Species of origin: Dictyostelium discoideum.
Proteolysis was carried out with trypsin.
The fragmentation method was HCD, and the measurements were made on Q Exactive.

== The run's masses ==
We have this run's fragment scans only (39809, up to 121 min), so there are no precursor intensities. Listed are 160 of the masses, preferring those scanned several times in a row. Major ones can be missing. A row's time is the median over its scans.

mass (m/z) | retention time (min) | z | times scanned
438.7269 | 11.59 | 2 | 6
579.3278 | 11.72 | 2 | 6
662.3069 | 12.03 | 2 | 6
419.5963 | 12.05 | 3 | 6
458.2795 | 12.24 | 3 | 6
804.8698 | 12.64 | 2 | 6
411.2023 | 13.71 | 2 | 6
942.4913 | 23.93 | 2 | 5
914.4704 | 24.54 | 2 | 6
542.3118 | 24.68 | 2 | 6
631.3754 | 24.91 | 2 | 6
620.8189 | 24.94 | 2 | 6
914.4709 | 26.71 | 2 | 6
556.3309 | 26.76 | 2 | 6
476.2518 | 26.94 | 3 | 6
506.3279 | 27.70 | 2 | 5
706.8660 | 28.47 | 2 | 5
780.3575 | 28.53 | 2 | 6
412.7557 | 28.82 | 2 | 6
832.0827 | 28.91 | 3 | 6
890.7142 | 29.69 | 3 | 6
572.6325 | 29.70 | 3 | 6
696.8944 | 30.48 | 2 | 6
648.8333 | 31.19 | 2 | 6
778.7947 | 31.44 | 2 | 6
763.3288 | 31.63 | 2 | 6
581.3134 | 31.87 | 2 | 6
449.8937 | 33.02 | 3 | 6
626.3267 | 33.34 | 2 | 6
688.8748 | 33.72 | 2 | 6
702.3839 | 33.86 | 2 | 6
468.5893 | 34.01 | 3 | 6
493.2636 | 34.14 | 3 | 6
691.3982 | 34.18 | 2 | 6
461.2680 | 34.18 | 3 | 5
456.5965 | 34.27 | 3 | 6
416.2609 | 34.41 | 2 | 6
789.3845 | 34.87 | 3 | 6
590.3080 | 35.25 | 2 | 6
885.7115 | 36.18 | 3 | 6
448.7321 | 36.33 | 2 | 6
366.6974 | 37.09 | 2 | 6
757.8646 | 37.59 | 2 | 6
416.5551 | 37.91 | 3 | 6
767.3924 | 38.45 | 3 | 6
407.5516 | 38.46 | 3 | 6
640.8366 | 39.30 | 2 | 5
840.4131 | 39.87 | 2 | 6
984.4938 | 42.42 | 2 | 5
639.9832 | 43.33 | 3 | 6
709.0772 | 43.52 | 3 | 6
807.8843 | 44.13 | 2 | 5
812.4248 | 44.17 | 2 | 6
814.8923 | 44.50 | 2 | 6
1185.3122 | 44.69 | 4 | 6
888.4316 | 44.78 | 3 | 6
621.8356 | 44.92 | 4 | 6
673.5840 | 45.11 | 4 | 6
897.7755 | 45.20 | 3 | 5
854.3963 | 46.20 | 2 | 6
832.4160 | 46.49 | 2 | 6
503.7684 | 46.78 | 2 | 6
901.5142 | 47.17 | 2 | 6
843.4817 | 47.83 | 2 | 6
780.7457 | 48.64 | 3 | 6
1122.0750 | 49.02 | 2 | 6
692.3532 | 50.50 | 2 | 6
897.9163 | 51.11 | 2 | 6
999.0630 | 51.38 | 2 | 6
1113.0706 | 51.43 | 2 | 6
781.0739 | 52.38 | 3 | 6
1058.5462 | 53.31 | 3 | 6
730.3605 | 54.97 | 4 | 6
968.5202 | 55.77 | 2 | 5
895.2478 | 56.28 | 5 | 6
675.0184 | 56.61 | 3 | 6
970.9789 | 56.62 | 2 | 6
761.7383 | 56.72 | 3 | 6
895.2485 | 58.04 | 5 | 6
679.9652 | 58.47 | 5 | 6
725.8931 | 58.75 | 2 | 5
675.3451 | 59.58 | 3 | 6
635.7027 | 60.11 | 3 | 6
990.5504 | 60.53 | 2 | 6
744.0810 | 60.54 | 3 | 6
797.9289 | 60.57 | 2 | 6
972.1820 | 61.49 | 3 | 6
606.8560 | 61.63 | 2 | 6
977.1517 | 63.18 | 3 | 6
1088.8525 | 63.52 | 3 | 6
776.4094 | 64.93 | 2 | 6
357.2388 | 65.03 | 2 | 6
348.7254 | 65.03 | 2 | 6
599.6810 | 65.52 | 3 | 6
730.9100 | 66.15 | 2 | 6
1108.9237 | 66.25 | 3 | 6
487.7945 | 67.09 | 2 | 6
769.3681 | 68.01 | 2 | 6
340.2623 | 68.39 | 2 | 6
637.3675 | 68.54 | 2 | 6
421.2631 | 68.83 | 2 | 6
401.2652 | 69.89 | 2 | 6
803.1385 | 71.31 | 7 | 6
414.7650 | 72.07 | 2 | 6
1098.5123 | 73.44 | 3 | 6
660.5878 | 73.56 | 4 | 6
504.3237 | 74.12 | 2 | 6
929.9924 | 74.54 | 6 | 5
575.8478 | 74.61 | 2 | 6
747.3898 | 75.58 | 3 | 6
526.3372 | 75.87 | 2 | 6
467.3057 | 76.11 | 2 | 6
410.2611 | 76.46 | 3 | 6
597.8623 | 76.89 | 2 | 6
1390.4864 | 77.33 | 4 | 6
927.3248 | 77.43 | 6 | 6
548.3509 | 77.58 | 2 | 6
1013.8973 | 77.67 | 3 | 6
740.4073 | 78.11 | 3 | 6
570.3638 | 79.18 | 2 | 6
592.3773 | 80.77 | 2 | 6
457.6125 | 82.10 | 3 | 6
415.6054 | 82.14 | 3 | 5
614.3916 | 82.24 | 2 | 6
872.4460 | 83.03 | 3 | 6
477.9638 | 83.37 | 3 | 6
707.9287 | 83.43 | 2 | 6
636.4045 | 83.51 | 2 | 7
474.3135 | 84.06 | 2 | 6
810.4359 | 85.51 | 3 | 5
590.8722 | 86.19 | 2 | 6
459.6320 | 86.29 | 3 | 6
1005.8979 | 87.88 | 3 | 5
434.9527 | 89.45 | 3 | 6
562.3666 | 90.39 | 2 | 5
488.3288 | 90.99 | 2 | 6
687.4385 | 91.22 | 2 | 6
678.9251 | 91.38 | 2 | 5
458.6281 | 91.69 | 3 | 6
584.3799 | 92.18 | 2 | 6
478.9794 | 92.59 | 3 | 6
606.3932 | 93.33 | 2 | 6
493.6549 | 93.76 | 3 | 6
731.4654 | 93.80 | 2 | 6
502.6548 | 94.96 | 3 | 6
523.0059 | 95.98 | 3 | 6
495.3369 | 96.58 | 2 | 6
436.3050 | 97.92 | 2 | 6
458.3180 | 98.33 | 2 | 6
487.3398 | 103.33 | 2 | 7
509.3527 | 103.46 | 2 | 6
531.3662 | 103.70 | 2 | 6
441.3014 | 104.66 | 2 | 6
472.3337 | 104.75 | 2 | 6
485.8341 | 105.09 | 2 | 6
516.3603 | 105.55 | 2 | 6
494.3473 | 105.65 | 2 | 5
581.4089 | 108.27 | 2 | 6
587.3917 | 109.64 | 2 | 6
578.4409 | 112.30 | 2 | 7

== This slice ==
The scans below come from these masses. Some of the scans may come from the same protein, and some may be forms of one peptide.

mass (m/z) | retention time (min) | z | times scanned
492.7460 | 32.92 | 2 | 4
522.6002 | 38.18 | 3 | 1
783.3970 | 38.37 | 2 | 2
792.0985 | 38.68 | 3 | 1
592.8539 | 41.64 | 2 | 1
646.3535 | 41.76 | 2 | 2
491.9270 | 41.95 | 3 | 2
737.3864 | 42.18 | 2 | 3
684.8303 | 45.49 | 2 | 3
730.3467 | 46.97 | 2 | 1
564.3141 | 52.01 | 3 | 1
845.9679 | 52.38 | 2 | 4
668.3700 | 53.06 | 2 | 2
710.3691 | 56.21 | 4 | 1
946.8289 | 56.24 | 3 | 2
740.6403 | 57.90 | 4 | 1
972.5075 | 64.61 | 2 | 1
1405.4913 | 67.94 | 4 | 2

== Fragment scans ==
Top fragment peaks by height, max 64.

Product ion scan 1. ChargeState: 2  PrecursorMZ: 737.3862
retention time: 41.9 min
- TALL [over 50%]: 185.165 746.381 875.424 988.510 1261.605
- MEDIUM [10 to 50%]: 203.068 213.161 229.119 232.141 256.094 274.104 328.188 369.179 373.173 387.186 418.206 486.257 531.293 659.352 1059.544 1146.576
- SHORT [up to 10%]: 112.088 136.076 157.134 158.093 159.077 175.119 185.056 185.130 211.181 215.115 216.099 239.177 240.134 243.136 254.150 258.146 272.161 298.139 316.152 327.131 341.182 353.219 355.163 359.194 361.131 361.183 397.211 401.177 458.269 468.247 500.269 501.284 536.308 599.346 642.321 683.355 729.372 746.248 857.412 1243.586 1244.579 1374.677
Proposed sequence: VLDSAIESQIGEGR [99%]
Protein: Small ribosomal subunit protein eS8 (rps8, Q54E24)
Fragment matches: y1 at 175.119, y2 at 232.141, y3 at 361.183, y4 at 418.206, y5 at 531.293, y6 at 659.352, y7 at 746.381, y8 at 875.424, y9 at 988.510, y10 at 1059.544, y11 at 1146.576, y12 at 1261.605, b2 at 213.161, b3 at 328.188, b5 at 486.257, b6 at 599.346, y1-NH3 at 158.093, y2-NH3 at 215.115, y4-NH3 at 401.177, y6-NH3 at 642.321, y8-H2O at 857.412, y12-H2O at 1243.586, y12-NH3 at 1244.579, b4-H2O at 397.211, b5-H2O at 468.247, a2 at 185.165, AI-CO internal at 157.134, SA internal at 159.077, DS-H2O internal at 185.056, AI internal at 185.130, DS internal at 203.068, SQ internal at 216.099, LD internal at 229.119, IE internal at 243.136, SAI-H2O internal at 254.150, DSA-H2O internal at 256.094, SAI internal at 272.161, DSA internal at 274.104, LDS-H2O internal at 298.139, LDS internal at 316.152, LDSA internal at 387.186, imm(R-NH3) at 112.088

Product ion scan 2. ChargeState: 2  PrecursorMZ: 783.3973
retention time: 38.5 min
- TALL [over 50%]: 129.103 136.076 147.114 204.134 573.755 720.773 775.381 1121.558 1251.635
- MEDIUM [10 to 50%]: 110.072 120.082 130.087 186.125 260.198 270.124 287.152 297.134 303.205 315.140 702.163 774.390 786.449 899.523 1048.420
Proposed sequence: QWYETHYGVVVGK [90%]
Protein: Small ribosomal subunit protein eS8 (rps8, Q54E24)
Fragment matches: y1 at 147.114, y2 at 204.134, y3 at 303.205, y11 at 1251.635, b2 at 315.140, y1-H2O at 129.103, y1-NH3 at 130.087, y2-H2O at 186.125, b2-H2O at 297.134, b8-NH3 at 1048.420, b9-H2O^2 at 573.755, a2 at 287.152, precursor-H2O^2 at 774.390, imm(H) at 110.072, imm(Y) at 136.076

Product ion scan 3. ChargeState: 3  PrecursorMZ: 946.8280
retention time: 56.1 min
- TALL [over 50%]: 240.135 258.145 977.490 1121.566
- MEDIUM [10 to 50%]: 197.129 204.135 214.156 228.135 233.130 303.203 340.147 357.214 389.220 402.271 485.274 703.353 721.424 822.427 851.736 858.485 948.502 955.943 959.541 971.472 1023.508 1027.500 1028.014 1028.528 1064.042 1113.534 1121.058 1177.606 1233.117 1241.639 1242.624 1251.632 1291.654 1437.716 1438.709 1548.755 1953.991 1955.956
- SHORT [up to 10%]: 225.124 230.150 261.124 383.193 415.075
Against scan 2, this peptide measures about 1272.68 Da heavier. Shared peaks include scan 2's y2, y3 and y11.
Proposed sequence: GSIVQIDATPYKQWYETHYGVVVGK [99%]
Protein: Small ribosomal subunit protein eS8 (rps8, Q54E24)
Fragment matches: y2 at 204.135, y3 at 303.203, y4 at 402.271, y7 at 721.424, y8 at 858.485, y9 at 959.541, y11 at 1251.632, y12 at 1437.716, y16 at 1953.991, y16^2 at 977.490, y17^2 at 1028.014, y19^2 at 1121.058, y20^2 at 1177.606, y21^2 at 1241.639, b3 at 258.145, b4 at 357.214, b5 at 485.274, y13-NH3 at 1548.755, y21-NH3^2 at 1233.117, b3-H2O at 240.135, a3 at 230.150, VQ internal at 228.135, PY-CO internal at 233.130, PY internal at 261.124, PYK internal at 389.220, PYKQW internal at 703.353, y19^2+i at 1121.566, y12+i at 1438.709

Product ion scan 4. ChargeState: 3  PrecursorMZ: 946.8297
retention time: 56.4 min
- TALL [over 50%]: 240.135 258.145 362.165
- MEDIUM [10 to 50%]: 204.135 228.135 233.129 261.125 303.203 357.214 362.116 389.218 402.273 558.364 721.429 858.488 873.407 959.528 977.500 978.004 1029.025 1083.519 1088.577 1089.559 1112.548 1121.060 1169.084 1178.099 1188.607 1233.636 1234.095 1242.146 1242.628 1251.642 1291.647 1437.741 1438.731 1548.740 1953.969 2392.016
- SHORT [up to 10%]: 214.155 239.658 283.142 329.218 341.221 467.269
The same precursor as scan 3 and at about the same time. The peaks in common include that scan's y3, y4, y7, y8, y9, y11, y16^2 and y19^2.
Proposed sequence: GSIVQIDATPYKQWYETHYGVVVGK [99%]
Protein: Small ribosomal subunit protein eS8 (rps8, Q54E24)
Fragment matches: y2 at 204.135, y3 at 303.203, y4 at 402.273, y6 at 558.364, y7 at 721.429, y8 at 858.488, y9 at 959.528, y10 at 1088.577, y11 at 1251.642, y16^2 at 977.500, y19^2 at 1121.060, b3 at 258.145, b4 at 357.214, y11-H2O at 1233.636, y13-NH3 at 1548.740, y19-NH3^2 at 1112.548, y20-NH3^2 at 1169.084, b3-H2O at 240.135, b5-H2O at 467.269, a4 at 329.218, VQ internal at 228.135, PY-CO internal at 233.129, PY internal at 261.125, IVQ internal at 341.221, PYK internal at 389.218, y16^2+i at 978.004

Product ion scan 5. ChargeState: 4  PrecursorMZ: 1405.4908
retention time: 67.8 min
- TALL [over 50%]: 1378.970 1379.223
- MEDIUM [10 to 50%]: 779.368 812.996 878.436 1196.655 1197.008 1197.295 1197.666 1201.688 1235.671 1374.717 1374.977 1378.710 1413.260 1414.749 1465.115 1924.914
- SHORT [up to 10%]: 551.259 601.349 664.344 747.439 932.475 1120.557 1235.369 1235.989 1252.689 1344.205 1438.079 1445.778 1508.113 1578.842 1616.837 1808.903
Proposed sequence: unassigned

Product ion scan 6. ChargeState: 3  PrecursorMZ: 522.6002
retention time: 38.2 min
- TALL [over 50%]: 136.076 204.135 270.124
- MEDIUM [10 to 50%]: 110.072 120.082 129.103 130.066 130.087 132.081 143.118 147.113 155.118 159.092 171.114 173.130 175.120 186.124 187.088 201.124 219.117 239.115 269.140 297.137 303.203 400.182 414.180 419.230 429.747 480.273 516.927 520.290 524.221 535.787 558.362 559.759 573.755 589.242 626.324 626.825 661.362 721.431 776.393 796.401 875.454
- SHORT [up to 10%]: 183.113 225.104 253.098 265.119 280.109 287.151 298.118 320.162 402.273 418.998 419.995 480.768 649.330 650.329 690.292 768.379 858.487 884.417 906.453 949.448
The same neutral mass as scan 2, in a different charge state and at about the same time. Shared peaks include scan 2's y1, y2 and y3.
Proposed sequence: QWYETHYGVVVGK [99%]
Protein: Small ribosomal subunit protein eS8 (rps8, Q54E24)
Fragment matches: y1 at 147.113, y2 at 204.135, y3 at 303.203, y4 at 402.273, y6 at 558.362, y7 at 721.431, y8 at 858.487, y8^2 at 429.747, y9^2 at 480.273, y11^2 at 626.324, y1-H2O at 129.103, y1-NH3 at 130.087, y2-H2O at 186.124, y10-H2O^2 at 535.787, b2-H2O at 297.137, b2-NH3 at 298.118, b4-H2O at 589.242, b5-H2O at 690.292, b6-H2O^2 at 414.180, b8-H2O^2 at 524.221, b9-H2O^2 at 573.755, a2 at 287.151, precursor-NH3^3 at 516.927, TH internal at 239.115, YGV internal at 320.162, YGVV internal at 419.230, imm(H) at 110.072, imm(Y) at 136.076, imm(W) at 159.092, y11^2+i at 626.825

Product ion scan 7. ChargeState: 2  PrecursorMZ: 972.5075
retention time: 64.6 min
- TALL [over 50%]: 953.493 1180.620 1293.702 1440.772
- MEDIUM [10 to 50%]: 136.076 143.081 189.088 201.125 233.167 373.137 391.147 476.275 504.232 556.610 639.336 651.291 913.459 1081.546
Proposed sequence: STSDLFIVQSNLYSLEK [99%]
Protein: UTP--glucose-1-phosphate uridylyltransferase 2 (ugpB, Q54YZ0)
Fragment matches: y4 at 476.275, y5 at 639.336, y8 at 953.493, y9 at 1081.546, y10 at 1180.620, y11 at 1293.702, y12 at 1440.772, b2 at 189.088, b4 at 391.147, b5 at 504.232, b6 at 651.291, b4-H2O at 373.137, SL internal at 201.125, imm(Y) at 136.076

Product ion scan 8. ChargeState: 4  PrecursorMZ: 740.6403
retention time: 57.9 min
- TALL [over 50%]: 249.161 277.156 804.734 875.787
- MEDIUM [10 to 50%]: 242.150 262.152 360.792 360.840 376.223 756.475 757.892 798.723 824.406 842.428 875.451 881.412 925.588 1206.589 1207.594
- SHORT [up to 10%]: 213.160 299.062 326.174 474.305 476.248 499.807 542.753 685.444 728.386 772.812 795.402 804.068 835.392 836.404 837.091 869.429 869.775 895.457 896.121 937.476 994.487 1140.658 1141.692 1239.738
Proposed sequence: not identified

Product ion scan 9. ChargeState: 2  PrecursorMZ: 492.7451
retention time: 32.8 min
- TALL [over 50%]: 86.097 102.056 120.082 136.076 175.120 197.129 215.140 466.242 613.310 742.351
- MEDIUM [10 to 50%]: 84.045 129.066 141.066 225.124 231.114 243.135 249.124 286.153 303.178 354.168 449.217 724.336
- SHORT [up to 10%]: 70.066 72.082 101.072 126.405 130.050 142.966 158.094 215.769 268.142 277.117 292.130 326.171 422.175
Proposed sequence: ELEFYQR [99%]
Protein: Small ribosomal subunit protein eS8 (rps8, Q54E24)
Fragment matches: y1 at 175.120, y2 at 303.178, y3 at 466.242, y4 at 613.310, y5 at 742.351, b2 at 243.135, y1-NH3 at 158.094, y2-NH3 at 286.153, y3-NH3 at 449.217, b2-H2O at 225.124, b3-H2O at 354.168, a1 at 102.056, a2 at 215.140, EF-CO internal at 249.124, EF internal at 277.117, YQ internal at 292.130, imm(E-H2O) at 84.045, imm(L/I) at 86.097, imm(Q) at 101.072, imm(F) at 120.082, imm(Y) at 136.076

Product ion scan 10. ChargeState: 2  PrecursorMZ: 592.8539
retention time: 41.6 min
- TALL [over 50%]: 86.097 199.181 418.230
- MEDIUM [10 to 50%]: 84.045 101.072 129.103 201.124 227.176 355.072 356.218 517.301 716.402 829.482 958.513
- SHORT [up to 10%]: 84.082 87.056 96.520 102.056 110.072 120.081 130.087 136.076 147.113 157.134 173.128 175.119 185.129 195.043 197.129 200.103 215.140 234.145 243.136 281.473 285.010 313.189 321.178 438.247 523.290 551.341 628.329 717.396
Proposed sequence: LLEIAQVPSSK [99%]
Protein: UTP--glucose-1-phosphate uridylyltransferase 2 (ugpB, Q54YZ0)
Fragment matches: y1 at 147.113, y2 at 234.145, y3 at 321.178, y4 at 418.230, y5 at 517.301, y7 at 716.402, y8 at 829.482, y9 at 958.513, b2 at 227.176, b3 at 356.218, y1-H2O at 129.103, y1-NH3 at 130.087, y6-NH3 at 628.329, a2 at 199.181, IA-CO internal at 157.134, IA internal at 185.129, VP internal at 197.129, AQ internal at 200.103, LE-CO internal at 215.140, LE internal at 243.136, IAQ internal at 313.189, imm(E-H2O) at 84.045, imm(K-NH3) at 84.082, imm(L/I) at 86.097, imm(Q) at 101.072, imm(E) at 102.056

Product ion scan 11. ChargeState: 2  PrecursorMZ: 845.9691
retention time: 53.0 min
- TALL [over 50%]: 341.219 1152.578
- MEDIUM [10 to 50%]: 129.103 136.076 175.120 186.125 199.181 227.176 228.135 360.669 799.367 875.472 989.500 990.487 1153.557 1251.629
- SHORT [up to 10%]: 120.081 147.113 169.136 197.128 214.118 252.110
Proposed sequence: ILNVVYNATSNDLVR [99%]
Protein: Small ribosomal subunit protein eS8 (rps8, Q54E24)
Fragment matches: y1 at 175.120, y8 at 875.472, y9 at 989.500, y10 at 1152.578, y11 at 1251.629, b2 at 227.176, b3 at 341.219, a2 at 199.181, NV-CO internal at 186.125, NV internal at 214.118, LN internal at 228.135, imm(Y) at 136.076

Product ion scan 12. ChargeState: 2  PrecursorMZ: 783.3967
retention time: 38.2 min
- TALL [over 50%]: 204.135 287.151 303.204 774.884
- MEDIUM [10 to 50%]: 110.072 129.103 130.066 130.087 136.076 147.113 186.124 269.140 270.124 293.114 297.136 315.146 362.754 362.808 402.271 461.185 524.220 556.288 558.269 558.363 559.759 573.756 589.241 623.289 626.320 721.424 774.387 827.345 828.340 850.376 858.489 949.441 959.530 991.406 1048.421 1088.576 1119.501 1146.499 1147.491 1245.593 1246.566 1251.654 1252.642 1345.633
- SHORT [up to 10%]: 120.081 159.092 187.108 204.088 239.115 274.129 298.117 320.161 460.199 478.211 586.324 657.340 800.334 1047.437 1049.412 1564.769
Same neutral mass as scan 6, at another charge and at about the same time. Shared peaks include scan 6's y1, y2, y3, y4, y6, y7, y8 and y11^2.
Proposed sequence: QWYETHYGVVVGK [99%]
Protein: Small ribosomal subunit protein eS8 (rps8, Q54E24)
Fragment matches: y1 at 147.113, y2 at 204.135, y3 at 303.204, y4 at 402.271, y6 at 558.363, y7 at 721.424, y8 at 858.489, y9 at 959.530, y10 at 1088.576, y11^2 at 626.320, b2 at 315.146, b3 at 478.211, y1-H2O at 129.103, y1-NH3 at 130.087, y2-H2O at 186.124, y2-NH3 at 187.108, b2-H2O at 297.136, b2-NH3 at 298.117, b3-H2O at 460.199, b3-NH3 at 461.185, b4-H2O at 589.241, b6-H2O at 827.345, b6-NH3 at 828.340, b7-NH3 at 991.406, b8-H2O at 1047.437, b8-NH3 at 1048.421, b8-H2O^2 at 524.220, b9-H2O at 1146.499, b9-NH3 at 1147.491, b9-H2O^2 at 573.756, b10-NH3 at 1246.566, b10-H2O^2 at 623.289, b11-NH3 at 1345.633, a2 at 287.151, precursor-H2O^2 at 774.387, precursor-NH3^2 at 774.884, TH internal at 239.115, YE internal at 293.114, YGV internal at 320.161, imm(H) at 110.072, imm(Y) at 136.076, imm(W) at 159.092

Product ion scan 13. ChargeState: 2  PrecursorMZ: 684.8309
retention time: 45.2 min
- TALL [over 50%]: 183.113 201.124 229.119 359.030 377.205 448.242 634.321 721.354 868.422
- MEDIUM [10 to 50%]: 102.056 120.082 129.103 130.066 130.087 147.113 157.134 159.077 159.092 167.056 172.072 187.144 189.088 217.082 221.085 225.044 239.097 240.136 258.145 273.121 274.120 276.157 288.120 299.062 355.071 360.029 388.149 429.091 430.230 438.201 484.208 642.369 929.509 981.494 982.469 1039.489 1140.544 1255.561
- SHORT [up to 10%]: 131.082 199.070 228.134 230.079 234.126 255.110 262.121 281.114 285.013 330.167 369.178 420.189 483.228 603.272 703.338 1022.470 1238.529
Proposed sequence: LDTGNFSWATEK [99%]
Protein: Small ribosomal subunit protein eS8 (rps8, Q54E24)
Fragment matches: y1 at 147.113, y2 at 276.157, y3 at 377.205, y4 at 448.242, y5 at 634.321, y6 at 721.354, y7 at 868.422, y8 at 982.469, y9 at 1039.489, y10 at 1140.544, y11 at 1255.561, b2 at 229.119, b3 at 330.167, y1-H2O at 129.103, y1-NH3 at 130.087, y2-H2O at 258.145, y4-H2O at 430.230, y6-H2O at 703.338, y9-NH3 at 1022.470, y11-NH3 at 1238.529, b4-H2O at 369.178, b5-NH3 at 484.208, a2 at 201.124, TG-CO internal at 131.082, TG internal at 159.077, GN internal at 172.072, DT-CO internal at 189.088, DT-H2O internal at 199.070, DT internal at 217.082, NF-CO internal at 234.126, TGN-H2O internal at 255.110, NF internal at 262.121, TGN internal at 273.121, SW internal at 274.120, DTGN internal at 388.149, TGNF internal at 420.189, imm(E) at 102.056, imm(F) at 120.082, imm(W) at 159.092

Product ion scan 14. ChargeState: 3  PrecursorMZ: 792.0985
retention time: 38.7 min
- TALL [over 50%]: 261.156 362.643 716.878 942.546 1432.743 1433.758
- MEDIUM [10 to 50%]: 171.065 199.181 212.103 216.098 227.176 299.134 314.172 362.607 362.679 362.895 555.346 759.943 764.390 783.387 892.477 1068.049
Proposed sequence: KLEAISQTAPNETVKNEFLNK [90%]
Protein: UTP--glucose-1-phosphate uridylyltransferase 2 (ugpB, Q54YZ0)
Fragment matches: y2 at 261.156, y6 at 764.390, y7 at 892.477, y12 at 1432.743, y12^2 at 716.878, b5 at 555.346, PN internal at 212.103, SQ internal at 216.098, LEA internal at 314.172, y12+i at 1433.758

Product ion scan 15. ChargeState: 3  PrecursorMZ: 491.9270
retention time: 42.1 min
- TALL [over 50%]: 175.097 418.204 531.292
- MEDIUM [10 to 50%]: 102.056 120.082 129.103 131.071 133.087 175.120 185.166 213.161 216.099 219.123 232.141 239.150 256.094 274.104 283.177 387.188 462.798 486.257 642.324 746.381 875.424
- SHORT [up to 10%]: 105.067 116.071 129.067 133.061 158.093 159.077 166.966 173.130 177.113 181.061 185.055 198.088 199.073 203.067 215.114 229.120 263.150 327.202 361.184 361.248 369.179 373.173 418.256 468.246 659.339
Same neutral mass as scan 1, in a different charge state and at about the same time. Shared peaks include that scan's b5, y1, y2, y3, y4, y5, y7 and y8.
Proposed sequence: VLDSAIESQIGEGR [99%]
Protein: Small ribosomal subunit protein eS8 (rps8, Q54E24)
Fragment matches: y1 at 175.120, y2 at 232.141, y3 at 361.184, y4 at 418.204, y5 at 531.292, y7 at 746.381, y8 at 875.424, b2 at 213.161, b5 at 486.257, y1-NH3 at 158.093, y2-NH3 at 215.114, y6-NH3 at 642.324, b5-H2O at 468.246, a2 at 185.166, SA internal at 159.077, DS-H2O internal at 185.055, SQ-H2O internal at 198.088, DS internal at 203.067, SQ internal at 216.099, LD internal at 229.120, DSA-H2O internal at 256.094, DSA internal at 274.104, LDSA internal at 387.188, imm(E) at 102.056

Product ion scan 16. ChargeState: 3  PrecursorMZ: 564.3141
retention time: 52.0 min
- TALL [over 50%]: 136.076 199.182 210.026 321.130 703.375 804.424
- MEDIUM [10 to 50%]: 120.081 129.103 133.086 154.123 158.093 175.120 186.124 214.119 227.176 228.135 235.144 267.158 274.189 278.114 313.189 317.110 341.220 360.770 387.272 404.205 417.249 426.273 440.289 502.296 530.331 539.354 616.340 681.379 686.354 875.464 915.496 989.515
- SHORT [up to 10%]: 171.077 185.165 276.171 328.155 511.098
The same neutral mass as scan 11, in a different charge state. Recurring here: scan 11's b2, b3, y1, y8 and y9.
Proposed sequence: ILNVVYNATSNDLVR [99%]
Protein: Small ribosomal subunit protein eS8 (rps8, Q54E24)
Fragment matches: y1 at 175.120, y2 at 274.189, y3 at 387.272, y4 at 502.296, y5 at 616.340, y6 at 703.375, y7 at 804.424, y8 at 875.464, y9 at 989.515, b2 at 227.176, b3 at 341.220, b4 at 440.289, b5 at 539.354, y1-NH3 at 158.093, y6-NH3 at 686.354, a2 at 199.182, NV-CO internal at 186.124, NV internal at 214.119, LN internal at 228.135, YN internal at 278.114, NVV internal at 313.189, SND internal at 317.110, LNVV internal at 426.273, imm(Y) at 136.076

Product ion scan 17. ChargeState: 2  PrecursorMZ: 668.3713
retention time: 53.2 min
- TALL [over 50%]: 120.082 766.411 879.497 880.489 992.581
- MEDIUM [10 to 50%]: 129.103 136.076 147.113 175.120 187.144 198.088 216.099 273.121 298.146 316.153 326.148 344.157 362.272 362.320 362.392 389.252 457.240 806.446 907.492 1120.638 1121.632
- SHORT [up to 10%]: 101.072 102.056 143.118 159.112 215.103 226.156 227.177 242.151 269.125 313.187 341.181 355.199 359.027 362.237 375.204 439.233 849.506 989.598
Proposed sequence: GSAGALLVYDITR [99%]
Protein: Ras-related protein Rab-2A (rab2A, P36409)
Fragment matches: y1 at 175.120, y3 at 389.252, y6 at 766.411, y7 at 879.497, y8 at 992.581, y10 at 1120.638, b3 at 216.099, b4 at 273.121, b5 at 344.157, b6 at 457.240, b3-H2O at 198.088, b5-H2O at 326.148, b6-H2O at 439.233, LL internal at 227.177, GAL internal at 242.151, AGAL internal at 313.187, imm(Y) at 136.076, y10+i at 1121.632

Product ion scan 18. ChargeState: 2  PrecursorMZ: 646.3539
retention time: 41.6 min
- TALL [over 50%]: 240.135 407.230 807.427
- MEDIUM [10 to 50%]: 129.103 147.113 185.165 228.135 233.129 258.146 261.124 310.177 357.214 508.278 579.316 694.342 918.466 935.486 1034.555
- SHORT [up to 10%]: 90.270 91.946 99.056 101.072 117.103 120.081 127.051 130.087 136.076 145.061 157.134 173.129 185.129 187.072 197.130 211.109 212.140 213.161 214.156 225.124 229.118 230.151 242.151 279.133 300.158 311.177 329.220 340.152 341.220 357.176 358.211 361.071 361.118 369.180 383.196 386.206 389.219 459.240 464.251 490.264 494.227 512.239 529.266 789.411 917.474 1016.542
Compared with scan 3, this peptide measures about 1546.77 Da lighter. Shared peaks include that scan's b3 and b4. Shifted by that mass: that scan's y16 to 407.230 (y3 here).
Proposed sequence: GSIVQIDATPYK [99%]
Protein: Small ribosomal subunit protein eS8 (rps8, Q54E24)
Fragment matches: y1 at 147.113, y2 at 310.177, y3 at 407.230, y4 at 508.278, y5 at 579.316, y6 at 694.342, y7 at 807.427, y8 at 935.486, y9 at 1034.555, b2 at 145.061, b3 at 258.146, b4 at 357.214, y1-H2O at 129.103, y1-NH3 at 130.087, y3-H2O at 389.219, y4-H2O at 490.264, y7-H2O at 789.411, y8-H2O at 917.474, y8-NH3 at 918.466, y8-H2O^2 at 459.240, y9-H2O at 1016.542, b2-H2O at 127.051, b3-H2O at 240.135, a3 at 230.151, a4 at 329.220, IV-CO internal at 185.165, DA internal at 187.072, IV internal at 213.161, QI-CO internal at 214.156, VQ internal at 228.135, ID internal at 229.118, PY-CO internal at 233.129, QI internal at 242.151, PY internal at 261.124, IDA internal at 300.158, IVQ internal at 341.220, QID internal at 357.176, imm(Q) at 101.072, imm(Y) at 136.076

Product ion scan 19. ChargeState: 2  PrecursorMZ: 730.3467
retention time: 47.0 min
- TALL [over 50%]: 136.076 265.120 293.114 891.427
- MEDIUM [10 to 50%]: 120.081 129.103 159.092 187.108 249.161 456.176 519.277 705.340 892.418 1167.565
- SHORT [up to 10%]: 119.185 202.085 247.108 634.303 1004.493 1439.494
Proposed sequence: YEYLWADGESVK [99%]
Protein: MOB kinase activator-like 1 homolog B (mobB, Q54CR8)
Fragment matches: y5 at 519.277, y6 at 634.303, y7 at 705.340, y8 at 891.427, y10 at 1167.565, b2 at 293.114, b3 at 456.176, y1-H2O at 129.103, a2 at 265.120, SV internal at 187.108, imm(Y) at 136.076, imm(W) at 159.092

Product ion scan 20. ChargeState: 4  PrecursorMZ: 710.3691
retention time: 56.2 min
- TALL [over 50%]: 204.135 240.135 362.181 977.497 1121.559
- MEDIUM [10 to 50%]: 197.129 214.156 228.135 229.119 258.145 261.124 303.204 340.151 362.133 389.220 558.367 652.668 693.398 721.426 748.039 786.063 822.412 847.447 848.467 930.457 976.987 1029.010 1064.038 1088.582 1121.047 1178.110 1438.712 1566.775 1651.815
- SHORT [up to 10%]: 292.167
Same neutral mass as scan 3, in a different charge state and at about the same time. Shared peaks include scan 3's b3, y2, y3, y7, y16^2 and y19^2.
Proposed sequence: GSIVQIDATPYKQWYETHYGVVVGK [90%]
Protein: Small ribosomal subunit protein eS8 (rps8, Q54E24)
Fragment matches: y2 at 204.135, y3 at 303.204, y6 at 558.367, y7 at 721.426, y10 at 1088.582, y14^2 at 847.447, y16^2 at 977.497, y19^2 at 1121.047, b3 at 258.145, b3-H2O at 240.135, VQ internal at 228.135, ID internal at 229.119, PY internal at 261.124, YK internal at 292.167, PYK internal at 389.220

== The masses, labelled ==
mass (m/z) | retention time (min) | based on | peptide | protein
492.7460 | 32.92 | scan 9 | ELEFYQR | rps8
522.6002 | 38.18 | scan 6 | QWYETHYGVVVGK | rps8
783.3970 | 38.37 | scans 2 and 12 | QWYETHYGVVVGK | rps8
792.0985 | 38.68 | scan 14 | KLEAISQTAPNETVKNEFLNK | ugpB
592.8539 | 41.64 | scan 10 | LLEIAQVPSSK | ugpB
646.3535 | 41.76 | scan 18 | GSIVQIDATPYK | rps8
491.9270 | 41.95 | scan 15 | VLDSAIESQIGEGR | rps8
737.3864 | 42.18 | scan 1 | VLDSAIESQIGEGR | rps8
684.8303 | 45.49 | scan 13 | LDTGNFSWATEK | rps8
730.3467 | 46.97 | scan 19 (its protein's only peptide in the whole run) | YEYLWADGESVK | mobB (rests on one peptide)
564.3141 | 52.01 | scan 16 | ILNVVYNATSNDLVR | rps8
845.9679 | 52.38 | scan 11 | ILNVVYNATSNDLVR | rps8
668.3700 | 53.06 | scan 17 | GSAGALLVYDITR | rab2A
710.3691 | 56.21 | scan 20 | GSIVQIDATPYKQWYETHYGVVVGK | rps8
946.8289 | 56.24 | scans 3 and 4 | GSIVQIDATPYKQWYETHYGVVVGK | rps8
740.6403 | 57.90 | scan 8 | not assigned | -
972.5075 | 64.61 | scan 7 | STSDLFIVQSNLYSLEK | ugpB
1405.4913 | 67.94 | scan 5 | not assigned | -

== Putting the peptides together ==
- Scans 1, 2, 3, 4, 6, 9, 11, 12, 13, 15, 16, 18 and 20: 7 peptides of Small ribosomal subunit protein eS8 (rps8, Q54E24). These scans cover residues 64-75, 82-96, 103-127, 159-172 and 196-202 of its 211 residues.
- Scans 7, 10 and 14: 3 peptides of UTP--glucose-1-phosphate uridylyltransferase 2 (ugpB, Q54YZ0). These scans cover residues 35-55, 298-308 and 391-407 of its 502 residues.